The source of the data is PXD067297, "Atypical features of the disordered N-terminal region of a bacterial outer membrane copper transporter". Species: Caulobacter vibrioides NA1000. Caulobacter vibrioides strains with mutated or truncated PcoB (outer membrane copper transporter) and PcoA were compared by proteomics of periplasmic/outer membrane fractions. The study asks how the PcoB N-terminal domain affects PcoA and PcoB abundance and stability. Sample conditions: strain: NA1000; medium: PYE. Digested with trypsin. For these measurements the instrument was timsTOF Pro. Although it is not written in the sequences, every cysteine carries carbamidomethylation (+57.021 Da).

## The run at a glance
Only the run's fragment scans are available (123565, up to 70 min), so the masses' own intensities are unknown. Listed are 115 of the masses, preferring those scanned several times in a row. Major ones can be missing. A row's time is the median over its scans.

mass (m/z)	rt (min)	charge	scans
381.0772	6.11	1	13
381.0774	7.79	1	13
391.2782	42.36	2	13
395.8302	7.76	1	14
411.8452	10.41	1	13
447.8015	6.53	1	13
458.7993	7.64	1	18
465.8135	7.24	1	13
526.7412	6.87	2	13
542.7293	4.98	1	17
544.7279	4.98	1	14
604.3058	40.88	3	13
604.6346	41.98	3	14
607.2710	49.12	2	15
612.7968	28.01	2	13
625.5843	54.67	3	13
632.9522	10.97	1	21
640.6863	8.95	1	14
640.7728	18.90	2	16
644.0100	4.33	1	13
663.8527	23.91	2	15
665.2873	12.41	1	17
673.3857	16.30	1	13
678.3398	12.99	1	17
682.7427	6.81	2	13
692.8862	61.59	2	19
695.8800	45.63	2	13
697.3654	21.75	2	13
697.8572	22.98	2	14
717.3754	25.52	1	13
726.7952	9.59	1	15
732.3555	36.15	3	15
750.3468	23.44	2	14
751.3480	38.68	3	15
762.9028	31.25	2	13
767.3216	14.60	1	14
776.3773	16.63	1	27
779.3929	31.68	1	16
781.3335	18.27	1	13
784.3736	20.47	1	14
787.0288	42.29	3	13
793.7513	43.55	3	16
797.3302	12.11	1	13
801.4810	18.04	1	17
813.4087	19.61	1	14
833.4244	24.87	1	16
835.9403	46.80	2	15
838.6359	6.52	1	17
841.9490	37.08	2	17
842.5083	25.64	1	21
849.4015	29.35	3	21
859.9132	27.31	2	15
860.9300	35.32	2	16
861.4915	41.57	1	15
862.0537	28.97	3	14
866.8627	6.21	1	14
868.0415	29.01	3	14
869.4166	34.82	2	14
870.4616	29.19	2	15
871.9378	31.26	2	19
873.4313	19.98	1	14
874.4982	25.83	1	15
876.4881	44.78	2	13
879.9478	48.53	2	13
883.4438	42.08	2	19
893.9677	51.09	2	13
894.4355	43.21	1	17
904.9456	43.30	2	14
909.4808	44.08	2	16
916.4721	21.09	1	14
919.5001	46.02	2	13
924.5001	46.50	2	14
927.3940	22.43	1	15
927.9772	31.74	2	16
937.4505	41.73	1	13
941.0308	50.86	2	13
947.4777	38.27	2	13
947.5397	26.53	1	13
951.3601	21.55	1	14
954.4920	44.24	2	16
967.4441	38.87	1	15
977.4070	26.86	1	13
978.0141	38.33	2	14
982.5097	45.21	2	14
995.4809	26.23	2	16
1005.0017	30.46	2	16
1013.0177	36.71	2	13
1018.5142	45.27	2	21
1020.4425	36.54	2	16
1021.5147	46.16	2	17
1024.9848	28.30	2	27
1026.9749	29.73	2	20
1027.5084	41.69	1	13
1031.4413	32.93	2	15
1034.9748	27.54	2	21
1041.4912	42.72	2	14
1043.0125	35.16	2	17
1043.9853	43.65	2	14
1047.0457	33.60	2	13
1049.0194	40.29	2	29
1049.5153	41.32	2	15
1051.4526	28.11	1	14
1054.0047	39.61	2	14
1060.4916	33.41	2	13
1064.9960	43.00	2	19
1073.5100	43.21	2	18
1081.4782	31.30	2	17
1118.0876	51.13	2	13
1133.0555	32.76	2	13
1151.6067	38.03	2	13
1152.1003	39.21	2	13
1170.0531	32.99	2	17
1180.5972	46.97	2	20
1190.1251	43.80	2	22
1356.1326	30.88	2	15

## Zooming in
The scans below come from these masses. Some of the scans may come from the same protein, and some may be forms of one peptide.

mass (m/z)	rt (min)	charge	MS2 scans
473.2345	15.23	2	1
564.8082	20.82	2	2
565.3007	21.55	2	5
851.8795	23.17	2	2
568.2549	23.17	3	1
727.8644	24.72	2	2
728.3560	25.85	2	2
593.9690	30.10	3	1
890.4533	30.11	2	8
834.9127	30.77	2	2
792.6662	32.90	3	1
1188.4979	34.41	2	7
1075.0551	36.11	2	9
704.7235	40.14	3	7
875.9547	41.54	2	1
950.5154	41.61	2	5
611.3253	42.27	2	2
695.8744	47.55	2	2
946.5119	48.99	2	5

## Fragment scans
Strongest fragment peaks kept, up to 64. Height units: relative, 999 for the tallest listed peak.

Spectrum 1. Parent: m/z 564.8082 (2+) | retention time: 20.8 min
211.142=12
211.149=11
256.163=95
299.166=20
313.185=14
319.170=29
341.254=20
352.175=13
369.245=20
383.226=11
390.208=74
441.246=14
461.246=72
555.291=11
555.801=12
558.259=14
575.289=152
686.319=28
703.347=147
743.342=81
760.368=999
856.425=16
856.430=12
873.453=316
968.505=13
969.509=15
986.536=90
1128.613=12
Candidate: AALIGQNAASGR
Confidence: 50%
Could also be: AALLGQNAASGR [50%]
Protein: Beta-barrel assembly machine (BAM) protein BamF (bamF, A0A0H3C6G4)
What each peak is for the first candidate:
211.142=12 "?"
211.149=11 "?"
256.163=95 "b3"
299.166=20 "?"
313.185=14 "?"
319.170=29 "y3"
341.254=20 "a4"
352.175=13 "y7++"
369.245=20 "b4"
383.226=11 "?"
390.208=74 "y4"
441.246=14 "?"
461.246=72 "y5"
555.291=11 "?"
555.801=12 "prec-H2O++"
558.259=14 "y6-NH3"
575.289=152 "y6"
686.319=28 "y7-NH3"
703.347=147 "y7"
743.342=81 "y8-NH3"
760.368=999 "y8"
856.425=16 "y9-NH3"
856.430=12 "?"
873.453=316 "y9"
968.505=13 "?"
969.509=15 "y10-NH3"
986.536=90 "y10"
1128.613=12 "prec"

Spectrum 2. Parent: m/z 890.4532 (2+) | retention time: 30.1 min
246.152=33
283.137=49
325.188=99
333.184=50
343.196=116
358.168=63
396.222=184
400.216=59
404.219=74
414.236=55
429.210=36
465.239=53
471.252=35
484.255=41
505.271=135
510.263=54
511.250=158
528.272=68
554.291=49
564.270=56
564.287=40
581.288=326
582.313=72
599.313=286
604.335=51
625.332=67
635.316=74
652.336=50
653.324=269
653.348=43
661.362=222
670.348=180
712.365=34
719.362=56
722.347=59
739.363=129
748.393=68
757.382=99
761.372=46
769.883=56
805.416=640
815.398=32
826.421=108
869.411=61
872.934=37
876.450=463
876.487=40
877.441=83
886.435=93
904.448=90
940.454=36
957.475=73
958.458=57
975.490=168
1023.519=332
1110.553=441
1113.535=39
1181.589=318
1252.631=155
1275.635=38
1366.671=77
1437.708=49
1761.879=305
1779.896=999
Candidate: GALTANAASFAGSGVTASAR
Confidence: 99%
Protein: Autotransporter protein (CCNA_00290, A0A0H3C5K7)
What each peak is:
246.152=33 "y2"
283.137=49 "?"
325.188=99 "b4-H2O"
333.184=50 "y3"
343.196=116 "b4"
358.168=63 "?"
396.222=184 "b5-H2O"
400.216=59 "internal LTAN"
404.219=74 "y4"
414.236=55 "b5"
429.210=36 "?"
465.239=53 "?"
471.252=35 "?"
484.255=41 "?"
505.271=135 "y5"
510.263=54 "b6-H2O"
511.250=158 "b6-NH3"
528.272=68 "b6"
554.291=49 "?"
564.270=56 "?"
564.287=40 "?"
581.288=326 "?"
582.313=72 "?"
599.313=286 "b7"
604.335=51 "y6"
625.332=67 "?"
635.316=74 "?"
652.336=50 "b8-H2O"
653.324=269 "b8-NH3"
653.348=43 "?"
661.362=222 "y7"
670.348=180 "b8"
712.365=34 "?"
719.362=56 "y16++"
722.347=59 "?"
739.363=129 "b9-H2O"
748.393=68 "y8"
757.382=99 "b9"
761.372=46 "y17-NH3++"
769.883=56 "y17++"
805.416=640 "y9"
815.398=32 "?"
826.421=108 "y18++"
869.411=61 "?"
872.934=37 "?"
876.450=463 "y10"
876.487=40 "?"
877.441=83 "?"
886.435=93 "b10-H2O"
904.448=90 "b10"
940.454=36 "?"
957.475=73 "b11-H2O"
958.458=57 "b11-NH3"
975.490=168 "b11"
1023.519=332 "y11"
1110.553=441 "y12"
1113.535=39 "?"
1181.589=318 "y13"
1252.631=155 "y14"
1275.635=38 "b15"
1366.671=77 "y15"
1437.708=49 "y16"
1761.879=305 "?"
1779.896=999 "prec"

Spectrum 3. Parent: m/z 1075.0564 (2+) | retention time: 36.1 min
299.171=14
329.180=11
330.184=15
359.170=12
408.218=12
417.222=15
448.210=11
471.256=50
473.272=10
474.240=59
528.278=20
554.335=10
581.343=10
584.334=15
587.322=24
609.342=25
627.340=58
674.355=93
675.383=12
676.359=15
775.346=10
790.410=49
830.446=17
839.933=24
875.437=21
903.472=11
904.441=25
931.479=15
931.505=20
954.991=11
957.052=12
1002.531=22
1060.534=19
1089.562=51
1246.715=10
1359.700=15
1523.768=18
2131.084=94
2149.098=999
Candidate: GAISAAGVYNGVSATGVSIGAGGGR
Confidence: 99%
Protein: Autotransporter protein (CCNA_00290, A0A0H3C5K7)
What each peak is:
299.171=14 "internal AAGV"
329.180=11 "b4"
330.184=15 "?"
359.170=12 "?"
408.218=12 "?"
417.222=15 "y5"
448.210=11 "?"
471.256=50 "b6"
473.272=10 "?"
474.240=59 "y6"
528.278=20 "b7"
554.335=10 "?"
581.343=10 "?"
584.334=15 "?"
587.322=24 "y7"
609.342=25 "b8-H2O"
627.340=58 "b8"
674.355=93 "y8"
675.383=12 "?"
676.359=15 "?"
775.346=10 "?"
790.410=49 "b9"
830.446=17 "y10"
839.933=24 "y19++"
875.437=21 "y20++"
903.472=11 "?"
904.441=25 "b10"
931.479=15 "?"
931.505=20 "y11"
954.991=11 "?"
957.052=12 "?"
1002.531=22 "y12"
1060.534=19 "b12"
1089.562=51 "y13"
1246.715=10 "?"
1359.700=15 "y16"
1523.768=18 "?"
2131.084=94 "?"
2149.098=999 "prec"

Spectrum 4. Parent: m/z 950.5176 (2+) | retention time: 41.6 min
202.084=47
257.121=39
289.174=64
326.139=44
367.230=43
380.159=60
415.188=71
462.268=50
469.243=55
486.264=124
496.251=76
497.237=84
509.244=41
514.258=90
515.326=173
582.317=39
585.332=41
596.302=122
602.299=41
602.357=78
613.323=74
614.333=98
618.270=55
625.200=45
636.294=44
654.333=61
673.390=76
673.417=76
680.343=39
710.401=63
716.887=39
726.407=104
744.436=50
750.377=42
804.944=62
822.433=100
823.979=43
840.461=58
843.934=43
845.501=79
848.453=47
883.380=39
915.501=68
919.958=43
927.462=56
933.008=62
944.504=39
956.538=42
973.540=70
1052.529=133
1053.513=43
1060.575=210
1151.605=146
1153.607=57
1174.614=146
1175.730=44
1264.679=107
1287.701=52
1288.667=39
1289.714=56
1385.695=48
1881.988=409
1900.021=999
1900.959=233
Candidate: ANATGVVLNSGATAASILNR
Confidence: 99%
Protein: Autotransporter protein (CCNA_00290, A0A0H3C5K7)
What each peak is:
202.084=47 "?"
257.121=39 "b3"
289.174=64 "?"
326.139=44 "?"
367.230=43 "?"
380.159=60 "?"
415.188=71 "b5"
462.268=50 "?"
469.243=55 "?"
486.264=124 "a6"
496.251=76 "b6-H2O"
497.237=84 "b6-NH3"
509.244=41 "?"
514.258=90 "b6"
515.326=173 "y4"
582.317=39 "?"
585.332=41 "y5-NH3"
596.302=122 "b7-NH3"
602.299=41 "?"
602.357=78 "y5"
613.323=74 "b7"
614.333=98 "?"
618.270=55 "?"
625.200=45 "?"
636.294=44 "?"
654.333=61 "?"
673.390=76 "y6"
673.417=76 "?"
680.343=39 "?"
710.401=63 "?"
716.887=39 "?"
726.407=104 "b8"
744.436=50 "y7"
750.377=42 "?"
804.944=62 "?"
822.433=100 "b9-H2O"
823.979=43 "?"
840.461=58 "b9"
843.934=43 "?"
845.501=79 "?"
848.453=47 "?"
883.380=39 "?"
915.501=68 "?"
919.958=43 "?"
927.462=56 "?"
933.008=62 "?"
944.504=39 "?"
956.538=42 "?"
973.540=70 "y10"
1052.529=133 "?"
1053.513=43 "?"
1060.575=210 "y11"
1151.605=146 "?"
1153.607=57 "?"
1174.614=146 "y12"
1175.730=44 "?"
1264.679=107 "?"
1287.701=52 "y13"
1288.667=39 "?"
1289.714=56 "?"
1385.695=48 "b16"
1881.988=409 "?"
1900.021=999 "prec"
1900.959=233 "?"

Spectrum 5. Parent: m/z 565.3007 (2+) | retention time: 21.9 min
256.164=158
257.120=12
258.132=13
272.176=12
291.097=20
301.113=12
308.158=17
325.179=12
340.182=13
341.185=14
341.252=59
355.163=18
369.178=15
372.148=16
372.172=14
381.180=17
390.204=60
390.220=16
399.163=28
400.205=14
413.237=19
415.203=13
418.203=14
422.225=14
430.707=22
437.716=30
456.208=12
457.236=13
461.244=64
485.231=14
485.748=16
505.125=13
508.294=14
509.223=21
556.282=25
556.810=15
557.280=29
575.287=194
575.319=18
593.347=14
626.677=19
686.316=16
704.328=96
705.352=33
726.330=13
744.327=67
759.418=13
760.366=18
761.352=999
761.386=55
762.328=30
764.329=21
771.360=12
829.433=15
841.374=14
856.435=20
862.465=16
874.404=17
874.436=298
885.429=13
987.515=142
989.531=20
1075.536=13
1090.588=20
Candidate: AALIGQ[Deamidated]NAASGR
Confidence: 60%
Could also be: AALLGQ[Deamidated]NAASGR [35%]
Protein: Beta-barrel assembly machine (BAM) protein BamF (bamF, A0A0H3C6G4)
What each peak is for the first candidate:
256.164=158 "b3"
257.120=12 "?"
258.132=13 "?"
272.176=12 "?"
291.097=20 "?"
301.113=12 "internal GQ[Deamidated]N"
308.158=17 "?"
325.179=12 "?"
340.182=13 "?"
341.185=14 "?"
341.252=59 "?"
355.163=18 "?"
369.178=15 "?"
372.148=16 "internal GQ[Deamidated]NA"
372.172=14 "y8-H2O++"
381.180=17 "y8++"
390.204=60 "y4"
390.220=16 "?"
399.163=28 "?"
400.205=14 "?"
413.237=19 "internal LIGQ[Deamidated]"
415.203=13 "?"
418.203=14 "?"
422.225=14 "?"
430.707=22 "?"
437.716=30 "y9++"
456.208=12 "?"
457.236=13 "?"
461.244=64 "y5"
485.231=14 "?"
485.748=16 "y10-NH3++"
505.125=13 "?"
508.294=14 "?"
509.223=21 "?"
556.282=25 "?"
556.810=15 "?"
557.280=29 "y6-H2O"
575.287=194 "y6"
575.319=18 "?"
593.347=14 "?"
626.677=19 "?"
686.316=16 "y7-H2O"
704.328=96 "y7"
705.352=33 "?"
726.330=13 "?"
744.327=67 "y8-NH3"
759.418=13 "?"
760.366=18 "?"
761.352=999 "y8"
761.386=55 "?"
762.328=30 "?"
764.329=21 "?"
771.360=12 "?"
829.433=15 "?"
841.374=14 "?"
856.435=20 "?"
862.465=16 "?"
874.404=17 "?"
874.436=298 "y9"
885.429=13 "?"
987.515=142 "y10"
989.531=20 "?"
1075.536=13 "?"
1090.588=20 "?"

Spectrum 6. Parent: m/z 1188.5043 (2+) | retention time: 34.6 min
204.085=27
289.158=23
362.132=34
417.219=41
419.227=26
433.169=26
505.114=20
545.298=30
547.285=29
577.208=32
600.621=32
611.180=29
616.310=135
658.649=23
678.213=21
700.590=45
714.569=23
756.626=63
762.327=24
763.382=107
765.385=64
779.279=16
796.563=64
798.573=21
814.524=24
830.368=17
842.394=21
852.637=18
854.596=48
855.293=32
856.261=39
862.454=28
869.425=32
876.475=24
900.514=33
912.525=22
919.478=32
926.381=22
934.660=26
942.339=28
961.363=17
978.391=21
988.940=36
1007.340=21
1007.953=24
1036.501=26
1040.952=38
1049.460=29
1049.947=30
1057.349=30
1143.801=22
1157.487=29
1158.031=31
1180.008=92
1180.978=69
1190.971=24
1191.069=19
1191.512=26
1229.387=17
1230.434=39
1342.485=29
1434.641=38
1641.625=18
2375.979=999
Candidate: DYTASDSDSDGDLDGVFAQGANR
Confidence: 90%
Protein: Autotransporter protein (CCNA_00290, A0A0H3C5K7)
What each peak is:
204.085=27 "?"
289.158=23 "y2"
362.132=34 "b3-H2O"
417.219=41 "y4"
419.227=26 "?"
433.169=26 "b4-H2O"
505.114=20 "?"
545.298=30 "?"
547.285=29 "?"
577.208=32 "?"
600.621=32 "?"
611.180=29 "?"
616.310=135 "y6"
658.649=23 "?"
678.213=21 "?"
700.590=45 "?"
714.569=23 "?"
756.626=63 "?"
762.327=24 "?"
763.382=107 "y7"
765.385=64 "?"
779.279=16 "?"
796.563=64 "?"
798.573=21 "?"
814.524=24 "?"
830.368=17 "?"
842.394=21 "?"
852.637=18 "?"
854.596=48 "?"
855.293=32 "b8"
856.261=39 "?"
862.454=28 "y8"
869.425=32 "?"
876.475=24 "?"
900.514=33 "?"
912.525=22 "?"
919.478=32 "y9"
926.381=22 "?"
934.660=26 "?"
942.339=28 "b9"
961.363=17 "?"
978.391=21 "?"
988.940=36 "?"
1007.340=21 "?"
1007.953=24 "?"
1036.501=26 "?"
1040.952=38 "y21-NH3++"
1049.460=29 "y21++"
1049.947=30 "?"
1057.349=30 "b10"
1143.801=22 "?"
1157.487=29 "?"
1158.031=31 "?"
1180.008=92 "?"
1180.978=69 "?"
1190.971=24 "?"
1191.069=19 "?"
1191.512=26 "?"
1229.387=17 "b12"
1230.434=39 "?"
1342.485=29 "b13"
1434.641=38 "y14"
1641.625=18 "?"
2375.979=999 "prec"

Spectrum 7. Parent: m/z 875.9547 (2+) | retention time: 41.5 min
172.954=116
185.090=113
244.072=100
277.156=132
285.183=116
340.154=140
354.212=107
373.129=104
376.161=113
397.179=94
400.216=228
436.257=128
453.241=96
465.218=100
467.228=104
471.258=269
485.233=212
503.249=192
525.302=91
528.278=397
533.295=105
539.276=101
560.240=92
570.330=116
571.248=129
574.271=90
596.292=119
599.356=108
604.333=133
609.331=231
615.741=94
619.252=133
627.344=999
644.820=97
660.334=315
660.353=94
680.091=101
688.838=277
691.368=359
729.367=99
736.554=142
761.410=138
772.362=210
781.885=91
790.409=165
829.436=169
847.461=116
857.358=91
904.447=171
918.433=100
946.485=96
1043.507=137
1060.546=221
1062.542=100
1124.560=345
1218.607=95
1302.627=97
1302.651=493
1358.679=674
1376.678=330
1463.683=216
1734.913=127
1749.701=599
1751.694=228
Against scan 3, this peptide measures about 398.20 Da lighter. Shared peaks include that scan's b6, b7, b8, b9, b10 and b12. Shifted by that mass: scan 3's y11 to 533.295 (y6 here), y12 to 604.333 (y7 here), y13 to 691.368 (y8 here).
Candidate: GAISAAGVYNGVSATGVSIG
Confidence: 99%
Protein: Autotransporter protein (CCNA_00290, A0A0H3C5K7)
What each peak is:
172.954=116 "?"
185.090=113 "?"
244.072=100 "?"
277.156=132 "?"
285.183=116 "?"
340.154=140 "?"
354.212=107 "?"
373.129=104 "?"
376.161=113 "?"
397.179=94 "?"
400.216=228 "b5"
436.257=128 "?"
453.241=96 "b6-H2O"
465.218=100 "?"
467.228=104 "?"
471.258=269 "b6"
485.233=212 "?"
503.249=192 "?"
525.302=91 "?"
528.278=397 "b7"
533.295=105 "y6"
539.276=101 "?"
560.240=92 "?"
570.330=116 "?"
571.248=129 "?"
574.271=90 "?"
596.292=119 "?"
599.356=108 "a8"
604.333=133 "y7"
609.331=231 "b8-H2O"
615.741=94 "?"
619.252=133 "?"
627.344=999 "b8"
644.820=97 "?"
660.334=315 "?"
660.353=94 "?"
680.091=101 "?"
688.838=277 "?"
691.368=359 "y8"
729.367=99 "?"
736.554=142 "?"
761.410=138 "?"
772.362=210 "?"
781.885=91 "?"
790.409=165 "b9"
829.436=169 "y10-H2O"
847.461=116 "y10"
857.358=91 "?"
904.447=171 "b10"
918.433=100 "?"
946.485=96 "?"
1043.507=137 "b12-NH3"
1060.546=221 "b12"
1062.542=100 "?"
1124.560=345 "y12"
1218.607=95 "b14"
1302.627=97 "b15-NH3"
1302.651=493 "?"
1358.679=674 "b16-H2O"
1376.678=330 "b16"
1463.683=216 "?"
1734.913=127 "?"
1749.701=599 "?"
1751.694=228 "?"

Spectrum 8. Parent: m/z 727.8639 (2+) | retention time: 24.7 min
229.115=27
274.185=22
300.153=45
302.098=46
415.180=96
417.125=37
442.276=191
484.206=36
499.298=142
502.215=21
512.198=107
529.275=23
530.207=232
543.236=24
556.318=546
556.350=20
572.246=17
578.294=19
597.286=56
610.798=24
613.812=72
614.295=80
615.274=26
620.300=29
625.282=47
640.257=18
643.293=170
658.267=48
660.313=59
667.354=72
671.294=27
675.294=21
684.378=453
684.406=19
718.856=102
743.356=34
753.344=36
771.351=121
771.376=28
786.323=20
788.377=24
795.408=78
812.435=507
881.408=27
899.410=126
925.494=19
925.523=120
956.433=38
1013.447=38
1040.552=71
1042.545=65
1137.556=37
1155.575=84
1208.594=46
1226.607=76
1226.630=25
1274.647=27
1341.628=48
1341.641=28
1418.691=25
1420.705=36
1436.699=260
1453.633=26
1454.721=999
Candidate: LDADDLQQGGPAVR
Confidence: 99%
Protein: Autotransporter protein (CCNA_00290, A0A0H3C5K7)
What each peak is:
229.115=27 "b2"
274.185=22 "y2"
300.153=45 "b3"
302.098=46 "internal DAD"
415.180=96 "b4"
417.125=37 "internal DADD"
442.276=191 "y4"
484.206=36 "?"
499.298=142 "y5"
502.215=21 "a5"
512.198=107 "b5-H2O"
529.275=23 "?"
530.207=232 "b5"
543.236=24 "?"
556.318=546 "y6"
556.350=20 "?"
572.246=17 "?"
578.294=19 "y11++"
597.286=56 "?"
610.798=24 "?"
613.812=72 "y12++"
614.295=80 "?"
615.274=26 "?"
620.300=29 "?"
625.282=47 "b6-H2O"
640.257=18 "?"
643.293=170 "b6"
658.267=48 "?"
660.313=59 "?"
667.354=72 "y7-NH3"
671.294=27 "?"
675.294=21 "?"
684.378=453 "y7"
684.406=19 "?"
718.856=102 "prec-H2O++"
743.356=34 "a7"
753.344=36 "b7-H2O"
771.351=121 "b7"
771.376=28 "?"
786.323=20 "?"
788.377=24 "?"
795.408=78 "y8-NH3"
812.435=507 "y8"
881.408=27 "b8-H2O"
899.410=126 "b8"
925.494=19 "?"
925.523=120 "y9"
956.433=38 "b9"
1013.447=38 "b10"
1040.552=71 "y10"
1042.545=65 "?"
1137.556=37 "y11-H2O"
1155.575=84 "y11"
1208.594=46 "y12-H2O"
1226.607=76 "y12"
1226.630=25 "?"
1274.647=27 "?"
1341.628=48 "?"
1341.641=28 "y13"
1418.691=25 "?"
1420.705=36 "?"
1436.699=260 "?"
1453.633=26 "?"
1454.721=999 "prec"

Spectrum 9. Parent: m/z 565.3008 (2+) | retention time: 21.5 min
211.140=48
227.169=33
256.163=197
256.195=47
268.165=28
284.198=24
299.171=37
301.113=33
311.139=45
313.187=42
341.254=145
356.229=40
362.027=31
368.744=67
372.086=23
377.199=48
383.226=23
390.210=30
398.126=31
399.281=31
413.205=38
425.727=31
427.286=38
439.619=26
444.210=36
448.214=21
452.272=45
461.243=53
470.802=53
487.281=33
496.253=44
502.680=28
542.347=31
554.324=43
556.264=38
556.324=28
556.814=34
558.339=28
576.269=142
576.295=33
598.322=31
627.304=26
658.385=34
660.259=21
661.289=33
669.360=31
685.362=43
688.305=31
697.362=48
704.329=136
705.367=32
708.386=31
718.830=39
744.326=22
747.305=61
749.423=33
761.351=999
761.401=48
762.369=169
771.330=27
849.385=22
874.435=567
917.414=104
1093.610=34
Candidate: AALIGQN[Deamidated]AASGR
Confidence: 60%
Could also be: AALLGQN[Deamidated]AASGR [35%]
Protein: Beta-barrel assembly machine (BAM) protein BamF (bamF, A0A0H3C6G4)
What each peak is for the first candidate:
211.140=48 "?"
227.169=33 "?"
256.163=197 "b3"
256.195=47 "?"
268.165=28 "?"
284.198=24 "internal LIG"
299.171=37 "internal IGQ"
301.113=33 "internal GQN[Deamidated]"
311.139=45 "?"
313.187=42 "?"
341.254=145 "?"
356.229=40 "?"
362.027=31 "?"
368.744=67 "?"
372.086=23 "?"
377.199=48 "?"
383.226=23 "?"
390.210=30 "y4"
398.126=31 "?"
399.281=31 "?"
413.205=38 "?"
425.727=31 "?"
427.286=38 "?"
439.619=26 "?"
444.210=36 "?"
448.214=21 "?"
452.272=45 "?"
461.243=53 "y5"
470.802=53 "?"
487.281=33 "?"
496.253=44 "?"
502.680=28 "?"
542.347=31 "?"
554.324=43 "b6"
556.264=38 "?"
556.324=28 "?"
556.814=34 "?"
558.339=28 "?"
576.269=142 "y6"
576.295=33 "?"
598.322=31 "?"
627.304=26 "?"
658.385=34 "?"
660.259=21 "?"
661.289=33 "?"
669.360=31 "b7"
685.362=43 "?"
688.305=31 "?"
697.362=48 "?"
704.329=136 "y7"
705.367=32 "?"
708.386=31 "?"
718.830=39 "?"
744.326=22 "y8-NH3"
747.305=61 "?"
749.423=33 "?"
761.351=999 "y8"
761.401=48 "?"
762.369=169 "?"
771.330=27 "?"
849.385=22 "?"
874.435=567 "y9"
917.414=104 "?"
1093.610=34 "?"

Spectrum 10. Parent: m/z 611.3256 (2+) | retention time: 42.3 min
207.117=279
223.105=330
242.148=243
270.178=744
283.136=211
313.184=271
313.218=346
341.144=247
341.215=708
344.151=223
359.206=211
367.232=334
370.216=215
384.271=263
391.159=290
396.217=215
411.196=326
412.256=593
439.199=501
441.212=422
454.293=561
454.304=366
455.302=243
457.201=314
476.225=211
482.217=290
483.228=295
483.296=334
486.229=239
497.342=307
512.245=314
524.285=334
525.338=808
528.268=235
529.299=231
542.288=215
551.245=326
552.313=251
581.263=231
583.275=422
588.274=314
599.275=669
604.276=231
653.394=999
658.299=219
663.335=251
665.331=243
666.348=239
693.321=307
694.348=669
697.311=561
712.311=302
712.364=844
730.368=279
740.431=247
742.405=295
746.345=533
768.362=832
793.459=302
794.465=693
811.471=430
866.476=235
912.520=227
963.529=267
Candidate: GLVIAAGASATSFG
Confidence: 99%
Protein: Autotransporter protein (CCNA_00290, A0A0H3C5K7)
What each peak is:
207.117=279 "?"
223.105=330 "y2"
242.148=243 "?"
270.178=744 "b3"
283.136=211 "?"
313.184=271 "internal IAAG"
313.218=346 "?"
341.144=247 "?"
341.215=708 "?"
344.151=223 "?"
359.206=211 "?"
367.232=334 "?"
370.216=215 "?"
384.271=263 "?"
391.159=290 "?"
396.217=215 "?"
411.196=326 "?"
412.256=593 "?"
439.199=501 "?"
441.212=422 "?"
454.293=561 "?"
454.304=366 "b5"
455.302=243 "?"
457.201=314 "?"
476.225=211 "?"
482.217=290 "y5"
483.228=295 "?"
483.296=334 "?"
486.229=239 "?"
497.342=307 "a6"
512.245=314 "?"
524.285=334 "?"
525.338=808 "b6"
528.268=235 "?"
529.299=231 "?"
542.288=215 "?"
551.245=326 "y6-H2O"
552.313=251 "?"
581.263=231 "?"
583.275=422 "?"
588.274=314 "?"
599.275=669 "?"
604.276=231 "?"
653.394=999 "b8"
658.299=219 "?"
663.335=251 "?"
665.331=243 "?"
666.348=239 "?"
693.321=307 "?"
694.348=669 "?"
697.311=561 "y8"
712.311=302 "?"
712.364=844 "?"
730.368=279 "?"
740.431=247 "b9"
742.405=295 "?"
746.345=533 "?"
768.362=832 "y9"
793.459=302 "b10-H2O"
794.465=693 "?"
811.471=430 "b10"
866.476=235 "?"
912.520=227 "b11"
963.529=267 "?"

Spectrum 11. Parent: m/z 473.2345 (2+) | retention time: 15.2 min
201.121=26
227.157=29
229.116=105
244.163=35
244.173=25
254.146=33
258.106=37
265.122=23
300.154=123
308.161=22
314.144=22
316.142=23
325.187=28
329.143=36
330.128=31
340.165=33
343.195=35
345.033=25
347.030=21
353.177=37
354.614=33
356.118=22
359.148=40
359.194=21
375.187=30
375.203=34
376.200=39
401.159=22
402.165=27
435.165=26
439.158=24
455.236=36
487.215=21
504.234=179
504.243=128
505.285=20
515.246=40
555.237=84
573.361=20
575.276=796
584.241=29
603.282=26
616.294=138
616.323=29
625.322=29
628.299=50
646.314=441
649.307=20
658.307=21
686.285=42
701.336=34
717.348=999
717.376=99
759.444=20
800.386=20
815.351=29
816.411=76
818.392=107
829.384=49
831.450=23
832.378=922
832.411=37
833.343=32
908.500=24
Candidate: IDAAAEEAR
Confidence: 99%
Protein: Beta-barrel assembly machine (BAM) protein BamF (bamF, A0A0H3C6G4)
What each peak is:
201.121=26 "a2"
227.157=29 "?"
229.116=105 "b2"
244.163=35 "?"
244.173=25 "?"
254.146=33 "?"
258.106=37 "internal DAA"
265.122=23 "?"
300.154=123 "b3"
308.161=22 "?"
314.144=22 "?"
316.142=23 "?"
325.187=28 "?"
329.143=36 "internal DAAA"
330.128=31 "internal AEE"
340.165=33 "?"
343.195=35 "?"
345.033=25 "?"
347.030=21 "?"
353.177=37 "b4-H2O"
354.614=33 "?"
356.118=22 "?"
359.148=40 "?"
359.194=21 "?"
375.187=30 "?"
375.203=34 "y3"
376.200=39 "?"
401.159=22 "?"
402.165=27 "?"
435.165=26 "?"
439.158=24 "?"
455.236=36 "?"
487.215=21 "y4-NH3"
504.234=179 "?"
504.243=128 "y4"
505.285=20 "?"
515.246=40 "?"
555.237=84 "?"
573.361=20 "?"
575.276=796 "y5"
584.241=29 "?"
603.282=26 "?"
616.294=138 "?"
616.323=29 "?"
625.322=29 "?"
628.299=50 "y6-H2O"
646.314=441 "y6"
649.307=20 "?"
658.307=21 "?"
686.285=42 "?"
701.336=34 "?"
717.348=999 "y7"
717.376=99 "?"
759.444=20 "?"
800.386=20 "?"
815.351=29 "y8-NH3"
816.411=76 "?"
818.392=107 "?"
829.384=49 "?"
831.450=23 "?"
832.378=922 "y8"
832.411=37 "?"
833.343=32 "?"
908.500=24 "?"

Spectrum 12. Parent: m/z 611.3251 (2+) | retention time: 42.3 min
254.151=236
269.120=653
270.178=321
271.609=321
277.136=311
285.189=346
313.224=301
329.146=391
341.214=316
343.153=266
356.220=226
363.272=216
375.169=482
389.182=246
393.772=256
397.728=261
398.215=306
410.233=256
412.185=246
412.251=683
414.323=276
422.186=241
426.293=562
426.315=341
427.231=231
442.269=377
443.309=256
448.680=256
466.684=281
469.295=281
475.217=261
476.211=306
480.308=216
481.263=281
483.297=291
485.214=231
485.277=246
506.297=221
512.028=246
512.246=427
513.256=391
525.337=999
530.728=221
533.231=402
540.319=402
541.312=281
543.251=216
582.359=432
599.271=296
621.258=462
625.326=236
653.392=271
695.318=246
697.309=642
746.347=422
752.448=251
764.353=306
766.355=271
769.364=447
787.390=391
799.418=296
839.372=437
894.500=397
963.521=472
Same precursor as scan 10 and at about the same time. Recurring here: scan 10's b3, b6, b8 and y8.
Candidate: GLVIAAGASATSFG
Confidence: 65%
Protein: Autotransporter protein (CCNA_00290, A0A0H3C5K7), if the peptide is right
What each peak is:
254.151=236 "?"
269.120=653 "?"
270.178=321 "b3"
271.609=321 "?"
277.136=311 "?"
285.189=346 "?"
313.224=301 "?"
329.146=391 "?"
341.214=316 "?"
343.153=266 "?"
356.220=226 "?"
363.272=216 "?"
375.169=482 "?"
389.182=246 "?"
393.772=256 "?"
397.728=261 "?"
398.215=306 "?"
410.233=256 "?"
412.185=246 "?"
412.251=683 "?"
414.323=276 "?"
422.186=241 "?"
426.293=562 "?"
426.315=341 "?"
427.231=231 "?"
442.269=377 "?"
443.309=256 "?"
448.680=256 "?"
466.684=281 "?"
469.295=281 "?"
475.217=261 "?"
476.211=306 "?"
480.308=216 "?"
481.263=281 "?"
483.297=291 "?"
485.214=231 "?"
485.277=246 "?"
506.297=221 "?"
512.028=246 "?"
512.246=427 "?"
513.256=391 "?"
525.337=999 "b6"
530.728=221 "?"
533.231=402 "?"
540.319=402 "?"
541.312=281 "?"
543.251=216 "?"
582.359=432 "b7"
599.271=296 "?"
621.258=462 "?"
625.326=236 "?"
653.392=271 "b8"
695.318=246 "?"
697.309=642 "y8"
746.347=422 "?"
752.448=251 "?"
764.353=306 "?"
766.355=271 "?"
769.364=447 "?"
787.390=391 "?"
799.418=296 "?"
839.372=437 "?"
894.500=397 "b11-H2O"
963.521=472 "?"

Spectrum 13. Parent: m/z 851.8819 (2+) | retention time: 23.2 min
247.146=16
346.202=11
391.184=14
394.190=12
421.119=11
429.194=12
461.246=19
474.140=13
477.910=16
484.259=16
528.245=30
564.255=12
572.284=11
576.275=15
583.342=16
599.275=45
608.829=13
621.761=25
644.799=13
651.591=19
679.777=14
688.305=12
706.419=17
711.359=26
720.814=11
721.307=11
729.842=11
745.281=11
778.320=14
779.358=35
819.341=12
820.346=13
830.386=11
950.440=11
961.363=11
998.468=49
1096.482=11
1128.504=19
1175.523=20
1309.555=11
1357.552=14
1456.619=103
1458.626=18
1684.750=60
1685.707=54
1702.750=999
Candidate: FVVDDENGDLAHKDE
Confidence: 99%
Protein: Beta-barrel assembly machine (BAM) protein BamF (bamF, A0A0H3C6G4)
What each peak is:
247.146=16 "b2"
346.202=11 "?"
391.184=14 "y3"
394.190=12 "?"
421.119=11 "?"
429.194=12 "?"
461.246=19 "b4"
474.140=13 "?"
477.910=16 "?"
484.259=16 "?"
528.245=30 "y4"
564.255=12 "y10++"
572.284=11 "?"
576.275=15 "b5"
583.342=16 "?"
599.275=45 "y5"
608.829=13 "?"
621.761=25 "y11++"
644.799=13 "?"
651.591=19 "?"
679.777=14 "?"
688.305=12 "?"
706.419=17 "?"
711.359=26 "?"
720.814=11 "?"
721.307=11 "?"
729.842=11 "?"
745.281=11 "?"
778.320=14 "?"
779.358=35 "?"
819.341=12 "b7"
820.346=13 "?"
830.386=11 "?"
950.440=11 "?"
961.363=11 "?"
998.468=49 "y9"
1096.482=11 "?"
1128.504=19 "?"
1175.523=20 "b11"
1309.555=11 "?"
1357.552=14 "y12"
1456.619=103 "y13"
1458.626=18 "?"
1684.750=60 "?"
1685.707=54 "?"
1702.750=999 "?"

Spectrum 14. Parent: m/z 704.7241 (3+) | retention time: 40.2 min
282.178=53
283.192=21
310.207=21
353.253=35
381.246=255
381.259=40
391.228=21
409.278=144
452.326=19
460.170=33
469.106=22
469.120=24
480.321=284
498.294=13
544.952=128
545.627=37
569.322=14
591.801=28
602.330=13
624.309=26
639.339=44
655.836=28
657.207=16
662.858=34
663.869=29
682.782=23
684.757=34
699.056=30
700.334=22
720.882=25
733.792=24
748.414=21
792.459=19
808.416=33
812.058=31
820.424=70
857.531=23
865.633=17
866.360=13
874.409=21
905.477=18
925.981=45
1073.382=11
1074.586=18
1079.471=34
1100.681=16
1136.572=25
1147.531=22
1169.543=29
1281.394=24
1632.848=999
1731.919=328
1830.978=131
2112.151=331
Candidate: APLVVPPDYALRPPAPGEPR
Confidence: 40%
Protein: Beta-barrel assembly machine (BAM) protein BamF (bamF, A0A0H3C6G4), if the peptide is right
What each peak is:
282.178=53 "b3"
283.192=21 "?"
310.207=21 "?"
353.253=35 "a4"
381.246=255 "b4"
381.259=40 "?"
391.228=21 "?"
409.278=144 "internal PLVV"
452.326=19 "?"
460.170=33 "?"
469.106=22 "?"
469.120=24 "?"
480.321=284 "b5"
498.294=13 "?"
544.952=128 "?"
545.627=37 "?"
569.322=14 "?"
591.801=28 "?"
602.330=13 "?"
624.309=26 "?"
639.339=44 "?"
655.836=28 "?"
657.207=16 "?"
662.858=34 "?"
663.869=29 "?"
682.782=23 "?"
684.757=34 "?"
699.056=30 "prec-NH3+++"
700.334=22 "?"
720.882=25 "?"
733.792=24 "?"
748.414=21 "?"
792.459=19 "?"
808.416=33 "y15-NH3++"
812.058=31 "?"
820.424=70 "y8"
857.531=23 "?"
865.633=17 "?"
866.360=13 "?"
874.409=21 "?"
905.477=18 "?"
925.981=45 "?"
1073.382=11 "?"
1074.586=18 "?"
1079.471=34 "?"
1100.681=16 "?"
1136.572=25 "?"
1147.531=22 "?"
1169.543=29 "?"
1281.394=24 "?"
1632.848=999 "y15"
1731.919=328 "y16"
1830.978=131 "y17"
2112.151=331 "prec"

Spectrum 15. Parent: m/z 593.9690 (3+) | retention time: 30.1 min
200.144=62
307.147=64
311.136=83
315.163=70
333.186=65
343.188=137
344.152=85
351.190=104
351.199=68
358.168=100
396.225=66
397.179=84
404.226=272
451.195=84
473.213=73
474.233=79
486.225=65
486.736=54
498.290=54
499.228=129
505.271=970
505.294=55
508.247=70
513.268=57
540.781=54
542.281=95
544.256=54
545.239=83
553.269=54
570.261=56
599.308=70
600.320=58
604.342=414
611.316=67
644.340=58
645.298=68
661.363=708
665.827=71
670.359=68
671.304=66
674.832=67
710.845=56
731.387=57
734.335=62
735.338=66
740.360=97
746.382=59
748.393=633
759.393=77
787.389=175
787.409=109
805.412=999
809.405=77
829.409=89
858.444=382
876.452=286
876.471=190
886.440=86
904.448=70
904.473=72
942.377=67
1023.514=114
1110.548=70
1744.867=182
The same neutral mass as scan 2, in a different charge state and at about the same time. The peaks in common include that scan's y5, y6, y7, y8, y9, y10, y11 and y12.
Candidate: GALTANAASFAGSGVTASAR
Confidence: 99%
Protein: Autotransporter protein (CCNA_00290, A0A0H3C5K7)
What each peak is:
200.144=62 "?"
307.147=64 "?"
311.136=83 "?"
315.163=70 "?"
333.186=65 "y3"
343.188=137 "?"
344.152=85 "?"
351.190=104 "?"
351.199=68 "?"
358.168=100 "internal TANA"
396.225=66 "b5-H2O"
397.179=84 "?"
404.226=272 "y4"
451.195=84 "?"
473.213=73 "?"
474.233=79 "?"
486.225=65 "?"
486.736=54 "?"
498.290=54 "?"
499.228=129 "?"
505.271=970 "y5"
505.294=55 "?"
508.247=70 "?"
513.268=57 "?"
540.781=54 "?"
542.281=95 "?"
544.256=54 "?"
545.239=83 "?"
553.269=54 "?"
570.261=56 "?"
599.308=70 "b7"
600.320=58 "?"
604.342=414 "y6"
611.316=67 "?"
644.340=58 "y7-NH3"
645.298=68 "?"
661.363=708 "y7"
665.827=71 "?"
670.359=68 "b8"
671.304=66 "?"
674.832=67 "y15-H2O++"
710.845=56 "y16-NH3++"
731.387=57 "?"
734.335=62 "?"
735.338=66 "?"
740.360=97 "b9-NH3"
746.382=59 "?"
748.393=633 "y8"
759.393=77 "?"
787.389=175 "?"
787.409=109 "y9-H2O"
805.412=999 "y9"
809.405=77 "?"
829.409=89 "?"
858.444=382 "y10-H2O"
876.452=286 "y10"
876.471=190 "?"
886.440=86 "b10-H2O"
904.448=70 "b10"
904.473=72 "?"
942.377=67 "?"
1023.514=114 "y11"
1110.548=70 "y12"
1744.867=182 "?"

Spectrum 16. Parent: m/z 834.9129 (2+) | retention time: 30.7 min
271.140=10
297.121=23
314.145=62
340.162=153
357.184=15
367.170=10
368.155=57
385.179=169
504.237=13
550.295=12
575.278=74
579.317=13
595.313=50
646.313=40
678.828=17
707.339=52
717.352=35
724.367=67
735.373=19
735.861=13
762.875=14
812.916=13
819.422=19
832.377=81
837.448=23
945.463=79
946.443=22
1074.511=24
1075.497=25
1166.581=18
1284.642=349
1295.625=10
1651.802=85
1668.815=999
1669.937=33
Against scan 11, this peptide measures about 723.36 Da heavier. Recurring here: that scan's y4, y5, y6, y7 and y8.
Candidate: AGANAPLEIDAAAEEAR
Confidence: 99%
Protein: Beta-barrel assembly machine (BAM) protein BamF (bamF, A0A0H3C6G4)
What each peak is:
271.140=10 "?"
297.121=23 "b4-NH3"
314.145=62 "b4"
340.162=153 "?"
357.184=15 "y3-H2O"
367.170=10 "b5-H2O"
368.155=57 "b5-NH3"
385.179=169 "b5"
504.237=13 "y4"
550.295=12 "?"
575.278=74 "y5"
579.317=13 "?"
595.313=50 "b7"
646.313=40 "y6"
678.828=17 "?"
707.339=52 "b8-NH3"
717.352=35 "y7"
724.367=67 "b8"
735.373=19 "y14++"
735.861=13 "?"
762.875=14 "?"
812.916=13 "?"
819.422=19 "b9-H2O"
832.377=81 "y8"
837.448=23 "b9"
945.463=79 "y9"
946.443=22 "?"
1074.511=24 "y10"
1075.497=25 "?"
1166.581=18 "?"
1284.642=349 "y12"
1295.625=10 "?"
1651.802=85 "?"
1668.815=999 "prec"
1669.937=33 "?"

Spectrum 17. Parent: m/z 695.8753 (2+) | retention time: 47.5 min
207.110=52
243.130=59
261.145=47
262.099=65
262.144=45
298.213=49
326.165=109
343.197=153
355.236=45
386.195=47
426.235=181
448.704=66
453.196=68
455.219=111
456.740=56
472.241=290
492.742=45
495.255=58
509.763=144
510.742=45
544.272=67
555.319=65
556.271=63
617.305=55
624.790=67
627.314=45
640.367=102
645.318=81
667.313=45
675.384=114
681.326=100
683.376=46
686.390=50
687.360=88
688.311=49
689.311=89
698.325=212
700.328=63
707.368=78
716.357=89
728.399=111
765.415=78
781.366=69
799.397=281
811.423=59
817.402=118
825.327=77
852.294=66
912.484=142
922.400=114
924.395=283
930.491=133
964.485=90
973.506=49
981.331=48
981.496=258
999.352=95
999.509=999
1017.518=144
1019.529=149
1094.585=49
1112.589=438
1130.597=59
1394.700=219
Candidate: TGALTNSATISLLE
Confidence: 99%
Protein: Autotransporter protein (CCNA_00290, A0A0H3C5K7)
What each peak is:
207.110=52 "?"
243.130=59 "y2-H2O"
261.145=47 "y2"
262.099=65 "?"
262.144=45 "?"
298.213=49 "?"
326.165=109 "?"
343.197=153 "b4"
355.236=45 "?"
386.195=47 "?"
426.235=181 "b5-H2O"
448.704=66 "?"
453.196=68 "?"
455.219=111 "?"
456.740=56 "?"
472.241=290 "?"
492.742=45 "?"
495.255=58 "?"
509.763=144 "?"
510.742=45 "?"
544.272=67 "?"
555.319=65 "?"
556.271=63 "?"
617.305=55 "?"
624.790=67 "?"
627.314=45 "b7-H2O"
640.367=102 "?"
645.318=81 "b7"
667.313=45 "?"
675.384=114 "y6"
681.326=100 "?"
683.376=46 "?"
686.390=50 "?"
687.360=88 "prec-NH3++"
688.311=49 "?"
689.311=89 "?"
698.325=212 "?"
700.328=63 "?"
707.368=78 "?"
716.357=89 "b8"
728.399=111 "?"
765.415=78 "?"
781.366=69 "?"
799.397=281 "b9-H2O"
811.423=59 "?"
817.402=118 "b9"
825.327=77 "?"
852.294=66 "?"
912.484=142 "b10-H2O"
922.400=114 "?"
924.395=283 "?"
930.491=133 "b10"
964.485=90 "?"
973.506=49 "?"
981.331=48 "?"
981.496=258 "?"
999.352=95 "?"
999.509=999 "b11-H2O"
1017.518=144 "b11"
1019.529=149 "?"
1094.585=49 "?"
1112.589=438 "b12-H2O"
1130.597=59 "b12"
1394.700=219 "?"

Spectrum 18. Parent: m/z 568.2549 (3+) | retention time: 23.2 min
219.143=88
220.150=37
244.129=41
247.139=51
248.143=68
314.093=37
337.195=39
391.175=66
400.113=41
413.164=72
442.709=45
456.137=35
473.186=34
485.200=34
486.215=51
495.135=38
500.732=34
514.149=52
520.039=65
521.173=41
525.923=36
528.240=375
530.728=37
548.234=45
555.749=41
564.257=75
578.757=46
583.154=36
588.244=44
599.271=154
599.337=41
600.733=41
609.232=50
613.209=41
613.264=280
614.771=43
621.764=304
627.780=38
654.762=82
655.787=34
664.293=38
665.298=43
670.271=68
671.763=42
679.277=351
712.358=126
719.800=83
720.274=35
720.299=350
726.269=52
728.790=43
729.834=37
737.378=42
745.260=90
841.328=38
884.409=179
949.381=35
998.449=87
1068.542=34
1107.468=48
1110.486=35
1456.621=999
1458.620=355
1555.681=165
The same neutral mass as scan 13, in a different charge state and at about the same time. Recurring here: that scan's y3, y4, y5, y9, y10++, y11++ and y13.
Candidate: FVVDDENGDLAHKDE
Confidence: 99%
Protein: Beta-barrel assembly machine (BAM) protein BamF (bamF, A0A0H3C6G4)
What each peak is:
219.143=88 "?"
220.150=37 "?"
244.129=41 "internal KD"
247.139=51 "?"
248.143=68 "?"
314.093=37 "?"
337.195=39 "internal AHK"
391.175=66 "y3"
400.113=41 "?"
413.164=72 "?"
442.709=45 "y8++"
456.137=35 "?"
473.186=34 "?"
485.200=34 "?"
486.215=51 "?"
495.135=38 "?"
500.732=34 "?"
514.149=52 "?"
520.039=65 "?"
521.173=41 "?"
525.923=36 "?"
528.240=375 "y4"
530.728=37 "?"
548.234=45 "?"
555.749=41 "y10-NH3++"
564.257=75 "y10++"
578.757=46 "?"
583.154=36 "?"
588.244=44 "?"
599.271=154 "y5"
599.337=41 "?"
600.733=41 "?"
609.232=50 "?"
613.209=41 "?"
613.264=280 "y11-NH3++"
614.771=43 "?"
621.764=304 "y11++"
627.780=38 "?"
654.762=82 "?"
655.787=34 "?"
664.293=38 "?"
665.298=43 "?"
670.271=68 "y12-H2O++"
671.763=42 "?"
679.277=351 "y12++"
712.358=126 "y6"
719.800=83 "y13-H2O++"
720.274=35 "?"
720.299=350 "y13-NH3++"
726.269=52 "?"
728.790=43 "?"
729.834=37 "?"
737.378=42 "?"
745.260=90 "?"
841.328=38 "?"
884.409=179 "y8"
949.381=35 "?"
998.449=87 "y9"
1068.542=34 "?"
1107.468=48 "?"
1110.486=35 "y10-NH3"
1456.621=999 "y13"
1458.620=355 "?"
1555.681=165 "b14"

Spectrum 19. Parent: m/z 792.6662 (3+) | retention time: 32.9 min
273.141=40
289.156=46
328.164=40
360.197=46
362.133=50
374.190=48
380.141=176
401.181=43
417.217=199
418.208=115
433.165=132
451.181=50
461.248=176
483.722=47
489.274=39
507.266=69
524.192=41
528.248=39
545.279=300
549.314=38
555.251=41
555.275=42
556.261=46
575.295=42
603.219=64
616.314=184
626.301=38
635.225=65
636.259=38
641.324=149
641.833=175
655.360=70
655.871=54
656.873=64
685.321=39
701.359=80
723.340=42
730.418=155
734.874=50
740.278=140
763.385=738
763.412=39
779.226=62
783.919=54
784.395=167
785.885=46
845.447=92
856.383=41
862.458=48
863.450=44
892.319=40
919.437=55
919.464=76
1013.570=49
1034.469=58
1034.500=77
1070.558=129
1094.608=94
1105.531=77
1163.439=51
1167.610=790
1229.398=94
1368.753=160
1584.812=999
Same neutral mass as scan 6, in a different charge state, but 2 min earlier. Recurring here: scan 6's b12, y4, y6, y7, y8 and y9.
Candidate: DYTASDSDSDGDLDGVFAQGANR
Confidence: 99%
Protein: Autotransporter protein (CCNA_00290, A0A0H3C5K7)
What each peak is:
273.141=40 "y5++"
289.156=46 "?"
328.164=40 "?"
360.197=46 "y3"
362.133=50 "b3-H2O"
374.190=48 "?"
380.141=176 "b3"
401.181=43 "?"
417.217=199 "y4"
418.208=115 "?"
433.165=132 "b4-H2O"
451.181=50 "b4"
461.248=176 "?"
483.722=47 "?"
489.274=39 "?"
507.266=69 "?"
524.192=41 "?"
528.248=39 "y5-NH3"
545.279=300 "y5"
549.314=38 "?"
555.251=41 "?"
555.275=42 "?"
556.261=46 "?"
575.295=42 "?"
603.219=64 "?"
616.314=184 "y6"
626.301=38 "?"
635.225=65 "b6-H2O"
636.259=38 "?"
641.324=149 "?"
641.833=175 "?"
655.360=70 "?"
655.871=54 "?"
656.873=64 "?"
685.321=39 "?"
701.359=80 "?"
723.340=42 "?"
730.418=155 "?"
734.874=50 "?"
740.278=140 "b7"
763.385=738 "y7"
763.412=39 "?"
779.226=62 "?"
783.919=54 "?"
784.395=167 "?"
785.885=46 "?"
845.447=92 "?"
856.383=41 "?"
862.458=48 "y8"
863.450=44 "?"
892.319=40 "?"
919.437=55 "?"
919.464=76 "y9"
1013.570=49 "?"
1034.469=58 "?"
1034.500=77 "y10"
1070.558=129 "?"
1094.608=94 "?"
1105.531=77 "?"
1163.439=51 "?"
1167.610=790 "?"
1229.398=94 "b12"
1368.753=160 "?"
1584.812=999 "?"

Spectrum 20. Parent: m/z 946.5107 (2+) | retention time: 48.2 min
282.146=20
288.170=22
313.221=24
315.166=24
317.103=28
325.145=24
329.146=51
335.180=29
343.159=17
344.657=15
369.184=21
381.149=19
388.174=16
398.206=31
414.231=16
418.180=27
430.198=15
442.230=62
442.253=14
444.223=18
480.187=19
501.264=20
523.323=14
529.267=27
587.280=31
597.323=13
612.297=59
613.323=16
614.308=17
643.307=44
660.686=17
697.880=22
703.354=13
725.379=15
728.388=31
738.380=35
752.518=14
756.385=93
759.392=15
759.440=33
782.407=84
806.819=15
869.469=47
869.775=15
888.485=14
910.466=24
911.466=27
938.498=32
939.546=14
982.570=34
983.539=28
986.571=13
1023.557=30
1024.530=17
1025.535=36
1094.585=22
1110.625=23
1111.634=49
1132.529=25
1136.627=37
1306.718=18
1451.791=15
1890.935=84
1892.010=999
Candidate: IGGDVSGGLLLQGLNYSTK
Confidence: 99%
Protein: Autotransporter protein (CCNA_00290, A0A0H3C5K7)
What each peak is:
282.146=20 "?"
288.170=22 "?"
313.221=24 "?"
315.166=24 "a4"
317.103=28 "?"
325.145=24 "b4-H2O"
329.146=51 "internal GGDV"
335.180=29 "?"
343.159=17 "b4"
344.657=15 "?"
369.184=21 "?"
381.149=19 "?"
388.174=16 "?"
398.206=31 "?"
414.231=16 "?"
418.180=27 "?"
430.198=15 "?"
442.230=62 "b5"
442.253=14 "?"
444.223=18 "?"
480.187=19 "?"
501.264=20 "a6"
523.323=14 "?"
529.267=27 "b6"
587.280=31 "?"
597.323=13 "?"
612.297=59 "y5"
613.323=16 "?"
614.308=17 "?"
643.307=44 "b8"
660.686=17 "?"
697.880=22 "?"
703.354=13 "?"
725.379=15 "y6"
728.388=31 "?"
738.380=35 "b9-H2O"
752.518=14 "?"
756.385=93 "b9"
759.392=15 "?"
759.440=33 "?"
782.407=84 "y7"
806.819=15 "?"
869.469=47 "b10"
869.775=15 "?"
888.485=14 "?"
910.466=24 "y8"
911.466=27 "y8 iso1"
938.498=32 "?"
939.546=14 "?"
982.570=34 "b11"
983.539=28 "?"
986.571=13 "?"
1023.557=30 "y9"
1024.530=17 "?"
1025.535=36 "?"
1094.585=22 "?"
1110.625=23 "b12"
1111.634=49 "?"
1132.529=25 "?"
1136.627=37 "y10"
1306.718=18 "y12"
1451.791=15 "?"
1890.935=84 "?"
1892.010=999 "prec"

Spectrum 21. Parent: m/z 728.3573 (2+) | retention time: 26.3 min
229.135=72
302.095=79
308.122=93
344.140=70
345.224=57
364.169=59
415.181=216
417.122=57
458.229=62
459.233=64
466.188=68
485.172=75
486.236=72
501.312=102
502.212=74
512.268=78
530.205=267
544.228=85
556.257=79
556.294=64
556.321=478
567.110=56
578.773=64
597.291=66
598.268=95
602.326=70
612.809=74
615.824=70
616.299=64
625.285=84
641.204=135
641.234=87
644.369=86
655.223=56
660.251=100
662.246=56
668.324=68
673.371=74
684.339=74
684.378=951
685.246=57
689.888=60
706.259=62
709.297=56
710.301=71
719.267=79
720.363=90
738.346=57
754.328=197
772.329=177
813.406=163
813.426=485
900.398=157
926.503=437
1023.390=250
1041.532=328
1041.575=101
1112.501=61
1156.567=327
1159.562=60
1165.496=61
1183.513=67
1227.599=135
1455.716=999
Compared with scan 8, this peptide measures about 0.99 Da heavier. The peaks in common include that scan's b4, b5, y6 and y7. Moved by the same mass: that scan's b7 to 772.329, b8 to 900.398, y8 to 813.426, y9 to 926.503, y10 to 1041.532.
Candidate: LDADDLQ[Deamidated]QGGPAVR
Confidence: 99%
Protein: Autotransporter protein (CCNA_00290, A0A0H3C5K7)
What each peak is:
229.135=72 "?"
302.095=79 "?"
308.122=93 "?"
344.140=70 "?"
345.224=57 "y3"
364.169=59 "?"
415.181=216 "b4"
417.122=57 "internal DADD"
458.229=62 "?"
459.233=64 "?"
466.188=68 "?"
485.172=75 "?"
486.236=72 "?"
501.312=102 "?"
502.212=74 "a5"
512.268=78 "y10-H2O++"
530.205=267 "b5"
544.228=85 "?"
556.257=79 "?"
556.294=64 "?"
556.321=478 "y6"
567.110=56 "?"
578.773=64 "?"
597.291=66 "?"
598.268=95 "?"
602.326=70 "?"
612.809=74 "?"
615.824=70 "?"
616.299=64 "?"
625.285=84 "b6-H2O"
641.204=135 "?"
641.234=87 "?"
644.369=86 "?"
655.223=56 "?"
660.251=100 "?"
662.246=56 "?"
668.324=68 "?"
673.371=74 "?"
684.339=74 "?"
684.378=951 "y7"
685.246=57 "?"
689.888=60 "?"
706.259=62 "?"
709.297=56 "?"
710.301=71 "?"
719.267=79 "?"
720.363=90 "?"
738.346=57 "?"
754.328=197 "b7-H2O"
772.329=177 "b7"
813.406=163 "?"
813.426=485 "y8"
900.398=157 "b8"
926.503=437 "y9"
1023.390=250 "?"
1041.532=328 "y10"
1041.575=101 "?"
1112.501=61 "?"
1156.567=327 "y11"
1159.562=60 "?"
1165.496=61 "b12-NH3"
1183.513=67 "?"
1227.599=135 "y12"
1455.716=999 "prec"

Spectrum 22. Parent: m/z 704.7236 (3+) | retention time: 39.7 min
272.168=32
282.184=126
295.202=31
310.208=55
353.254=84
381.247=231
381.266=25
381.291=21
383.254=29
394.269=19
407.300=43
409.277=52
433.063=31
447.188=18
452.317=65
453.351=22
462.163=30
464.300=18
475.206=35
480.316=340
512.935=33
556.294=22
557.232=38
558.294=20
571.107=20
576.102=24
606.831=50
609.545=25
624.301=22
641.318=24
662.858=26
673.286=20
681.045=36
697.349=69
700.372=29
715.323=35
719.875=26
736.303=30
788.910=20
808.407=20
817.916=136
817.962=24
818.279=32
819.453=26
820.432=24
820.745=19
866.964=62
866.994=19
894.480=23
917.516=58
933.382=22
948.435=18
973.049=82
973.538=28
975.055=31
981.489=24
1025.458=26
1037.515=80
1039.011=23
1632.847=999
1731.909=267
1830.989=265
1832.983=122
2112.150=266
Candidate: APLVVPPDYALRPPAPGEPR
Confidence: 70%
Protein: Beta-barrel assembly machine (BAM) protein BamF (bamF, A0A0H3C6G4), if the peptide is right
What each peak is:
272.168=32 "y2"
282.184=126 "b3"
295.202=31 "?"
310.208=55 "?"
353.254=84 "a4"
381.247=231 "b4"
381.266=25 "?"
381.291=21 "?"
383.254=29 "?"
394.269=19 "?"
407.300=43 "?"
409.277=52 "?"
433.063=31 "?"
447.188=18 "internal PDYA"
452.317=65 "?"
453.351=22 "?"
462.163=30 "?"
464.300=18 "internal LRPP"
475.206=35 "?"
480.316=340 "b5"
512.935=33 "?"
556.294=22 "?"
557.232=38 "?"
558.294=20 "?"
571.107=20 "?"
576.102=24 "?"
606.831=50 "?"
609.545=25 "?"
624.301=22 "?"
641.318=24 "?"
662.858=26 "?"
673.286=20 "?"
681.045=36 "y19+++"
697.349=69 "?"
700.372=29 "?"
715.323=35 "?"
719.875=26 "y13++"
736.303=30 "?"
788.910=20 "?"
808.407=20 "y15-NH3++"
817.916=136 "?"
817.962=24 "?"
818.279=32 "?"
819.453=26 "b16-NH3++"
820.432=24 "y8"
820.745=19 "?"
866.964=62 "?"
866.994=19 "?"
894.480=23 "?"
917.516=58 "?"
933.382=22 "?"
948.435=18 "?"
973.049=82 "?"
973.538=28 "?"
975.055=31 "?"
981.489=24 "?"
1025.458=26 "?"
1037.515=80 "?"
1039.011=23 "?"
1632.847=999 "y15"
1731.909=267 "y16"
1830.989=265 "y17"
1832.983=122 "?"
2112.150=266 "prec"

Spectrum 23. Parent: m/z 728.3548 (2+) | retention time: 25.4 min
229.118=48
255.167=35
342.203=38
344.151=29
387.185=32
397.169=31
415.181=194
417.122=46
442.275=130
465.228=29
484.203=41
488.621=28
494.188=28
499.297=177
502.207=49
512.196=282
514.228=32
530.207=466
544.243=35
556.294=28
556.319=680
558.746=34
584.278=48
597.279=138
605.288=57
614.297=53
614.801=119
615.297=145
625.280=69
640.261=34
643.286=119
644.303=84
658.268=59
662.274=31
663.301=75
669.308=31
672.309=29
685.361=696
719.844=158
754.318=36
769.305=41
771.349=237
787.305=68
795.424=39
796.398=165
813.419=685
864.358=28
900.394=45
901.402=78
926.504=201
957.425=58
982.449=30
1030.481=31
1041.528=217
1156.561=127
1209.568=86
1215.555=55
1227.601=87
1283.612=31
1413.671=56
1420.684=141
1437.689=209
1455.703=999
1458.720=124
The same precursor as scan 21. A modification may sit on another residue here, which would move the fragments between the two sites. The peaks in common include that scan's b5, b8, y6, y8, y9, y10, y11 and y12.
Candidate: LDADDLQQ[Deamidated]GGPAVR
Confidence: 99%
Protein: Autotransporter protein (CCNA_00290, A0A0H3C5K7)
What each peak is:
229.118=48 "b2"
255.167=35 "?"
342.203=38 "?"
344.151=29 "?"
387.185=32 "a4"
397.169=31 "b4-H2O"
415.181=194 "b4"
417.122=46 "internal DADD"
442.275=130 "y4"
465.228=29 "?"
484.203=41 "?"
488.621=28 "?"
494.188=28 "?"
499.297=177 "y5"
502.207=49 "?"
512.196=282 "b5-H2O"
514.228=32 "?"
530.207=466 "b5"
544.243=35 "?"
556.294=28 "?"
556.319=680 "y6"
558.746=34 "?"
584.278=48 "?"
597.279=138 "?"
605.288=57 "?"
614.297=53 "y12++"
614.801=119 "?"
615.297=145 "a6"
625.280=69 "b6-H2O"
640.261=34 "?"
643.286=119 "b6"
644.303=84 "?"
658.268=59 "?"
662.274=31 "?"
663.301=75 "y13-NH3++"
669.308=31 "?"
672.309=29 "?"
685.361=696 "y7"
719.844=158 "prec-NH3++"
754.318=36 "b7-NH3"
769.305=41 "?"
771.349=237 "b7"
787.305=68 "?"
795.424=39 "?"
796.398=165 "y8-NH3"
813.419=685 "y8"
864.358=28 "?"
900.394=45 "b8"
901.402=78 "?"
926.504=201 "y9"
957.425=58 "?"
982.449=30 "?"
1030.481=31 "?"
1041.528=217 "y10"
1156.561=127 "y11"
1209.568=86 "?"
1215.555=55 "?"
1227.601=87 "y12"
1283.612=31 "?"
1413.671=56 "?"
1420.684=141 "?"
1437.689=209 "?"
1455.703=999 "prec"
1458.720=124 "?"

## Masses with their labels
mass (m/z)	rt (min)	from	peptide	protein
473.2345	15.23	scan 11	IDAAAEEAR	bamF
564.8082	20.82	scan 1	AALIGQNAASGR (I or L uncertain)	bamF
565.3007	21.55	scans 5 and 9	AALIGQN[Deamidated]AASGR (I or L uncertain)	bamF
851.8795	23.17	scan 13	FVVDDENGDLAHKDE	bamF
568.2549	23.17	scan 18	FVVDDENGDLAHKDE	bamF
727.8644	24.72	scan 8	LDADDLQQGGPAVR	Autotransporter protein (A0A0H3C5K7)
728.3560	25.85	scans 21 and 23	LDADDLQQ[Deamidated]GGPAVR	Autotransporter protein (A0A0H3C5K7)
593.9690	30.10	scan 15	GALTANAASFAGSGVTASAR	Autotransporter protein (A0A0H3C5K7)
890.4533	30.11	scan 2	GALTANAASFAGSGVTASAR	Autotransporter protein (A0A0H3C5K7)
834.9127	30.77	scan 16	AGANAPLEIDAAAEEAR	bamF
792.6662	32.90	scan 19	DYTASDSDSDGDLDGVFAQGANR	Autotransporter protein (A0A0H3C5K7)
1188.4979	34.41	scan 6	DYTASDSDSDGDLDGVFAQGANR	Autotransporter protein (A0A0H3C5K7)
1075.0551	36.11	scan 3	GAISAAGVYNGVSATGVSIGAGGGR	Autotransporter protein (A0A0H3C5K7)
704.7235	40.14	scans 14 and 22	APLVVPPDYALRPPAPGEPR (uncertain)	bamF, if the peptide is right
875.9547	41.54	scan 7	GAISAAGVYNGVSATGVSIG	Autotransporter protein (A0A0H3C5K7)
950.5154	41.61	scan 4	ANATGVVLNSGATAASILNR	Autotransporter protein (A0A0H3C5K7)
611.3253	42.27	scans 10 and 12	GLVIAAGASATSFG	Autotransporter protein (A0A0H3C5K7)
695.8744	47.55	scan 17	TGALTNSATISLLE	Autotransporter protein (A0A0H3C5K7)
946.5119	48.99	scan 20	IGGDVSGGLLLQGLNYSTK	Autotransporter protein (A0A0H3C5K7)

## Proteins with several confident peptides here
- Scans 1, 5, 9, 11, 13, 16 and 18: 4 peptides of Beta-barrel assembly machine (BAM) protein BamF (bamF, A0A0H3C6G4). These scans cover residues 77-88, 110-124 and 148-164 of its 189 residues. Scans 14 and 22 may belong here too.
- Scans 2, 3, 4, 6, 7, 8, 10, 15, 17, 19, 20, 21 and 23: 9 peptides of Autotransporter protein (CCNA_00290, A0A0H3C5K7). These scans cover residues 102-138, 259-291, 349-373 and 394-447 of its 1085 residues. Scan 12 may belong here too.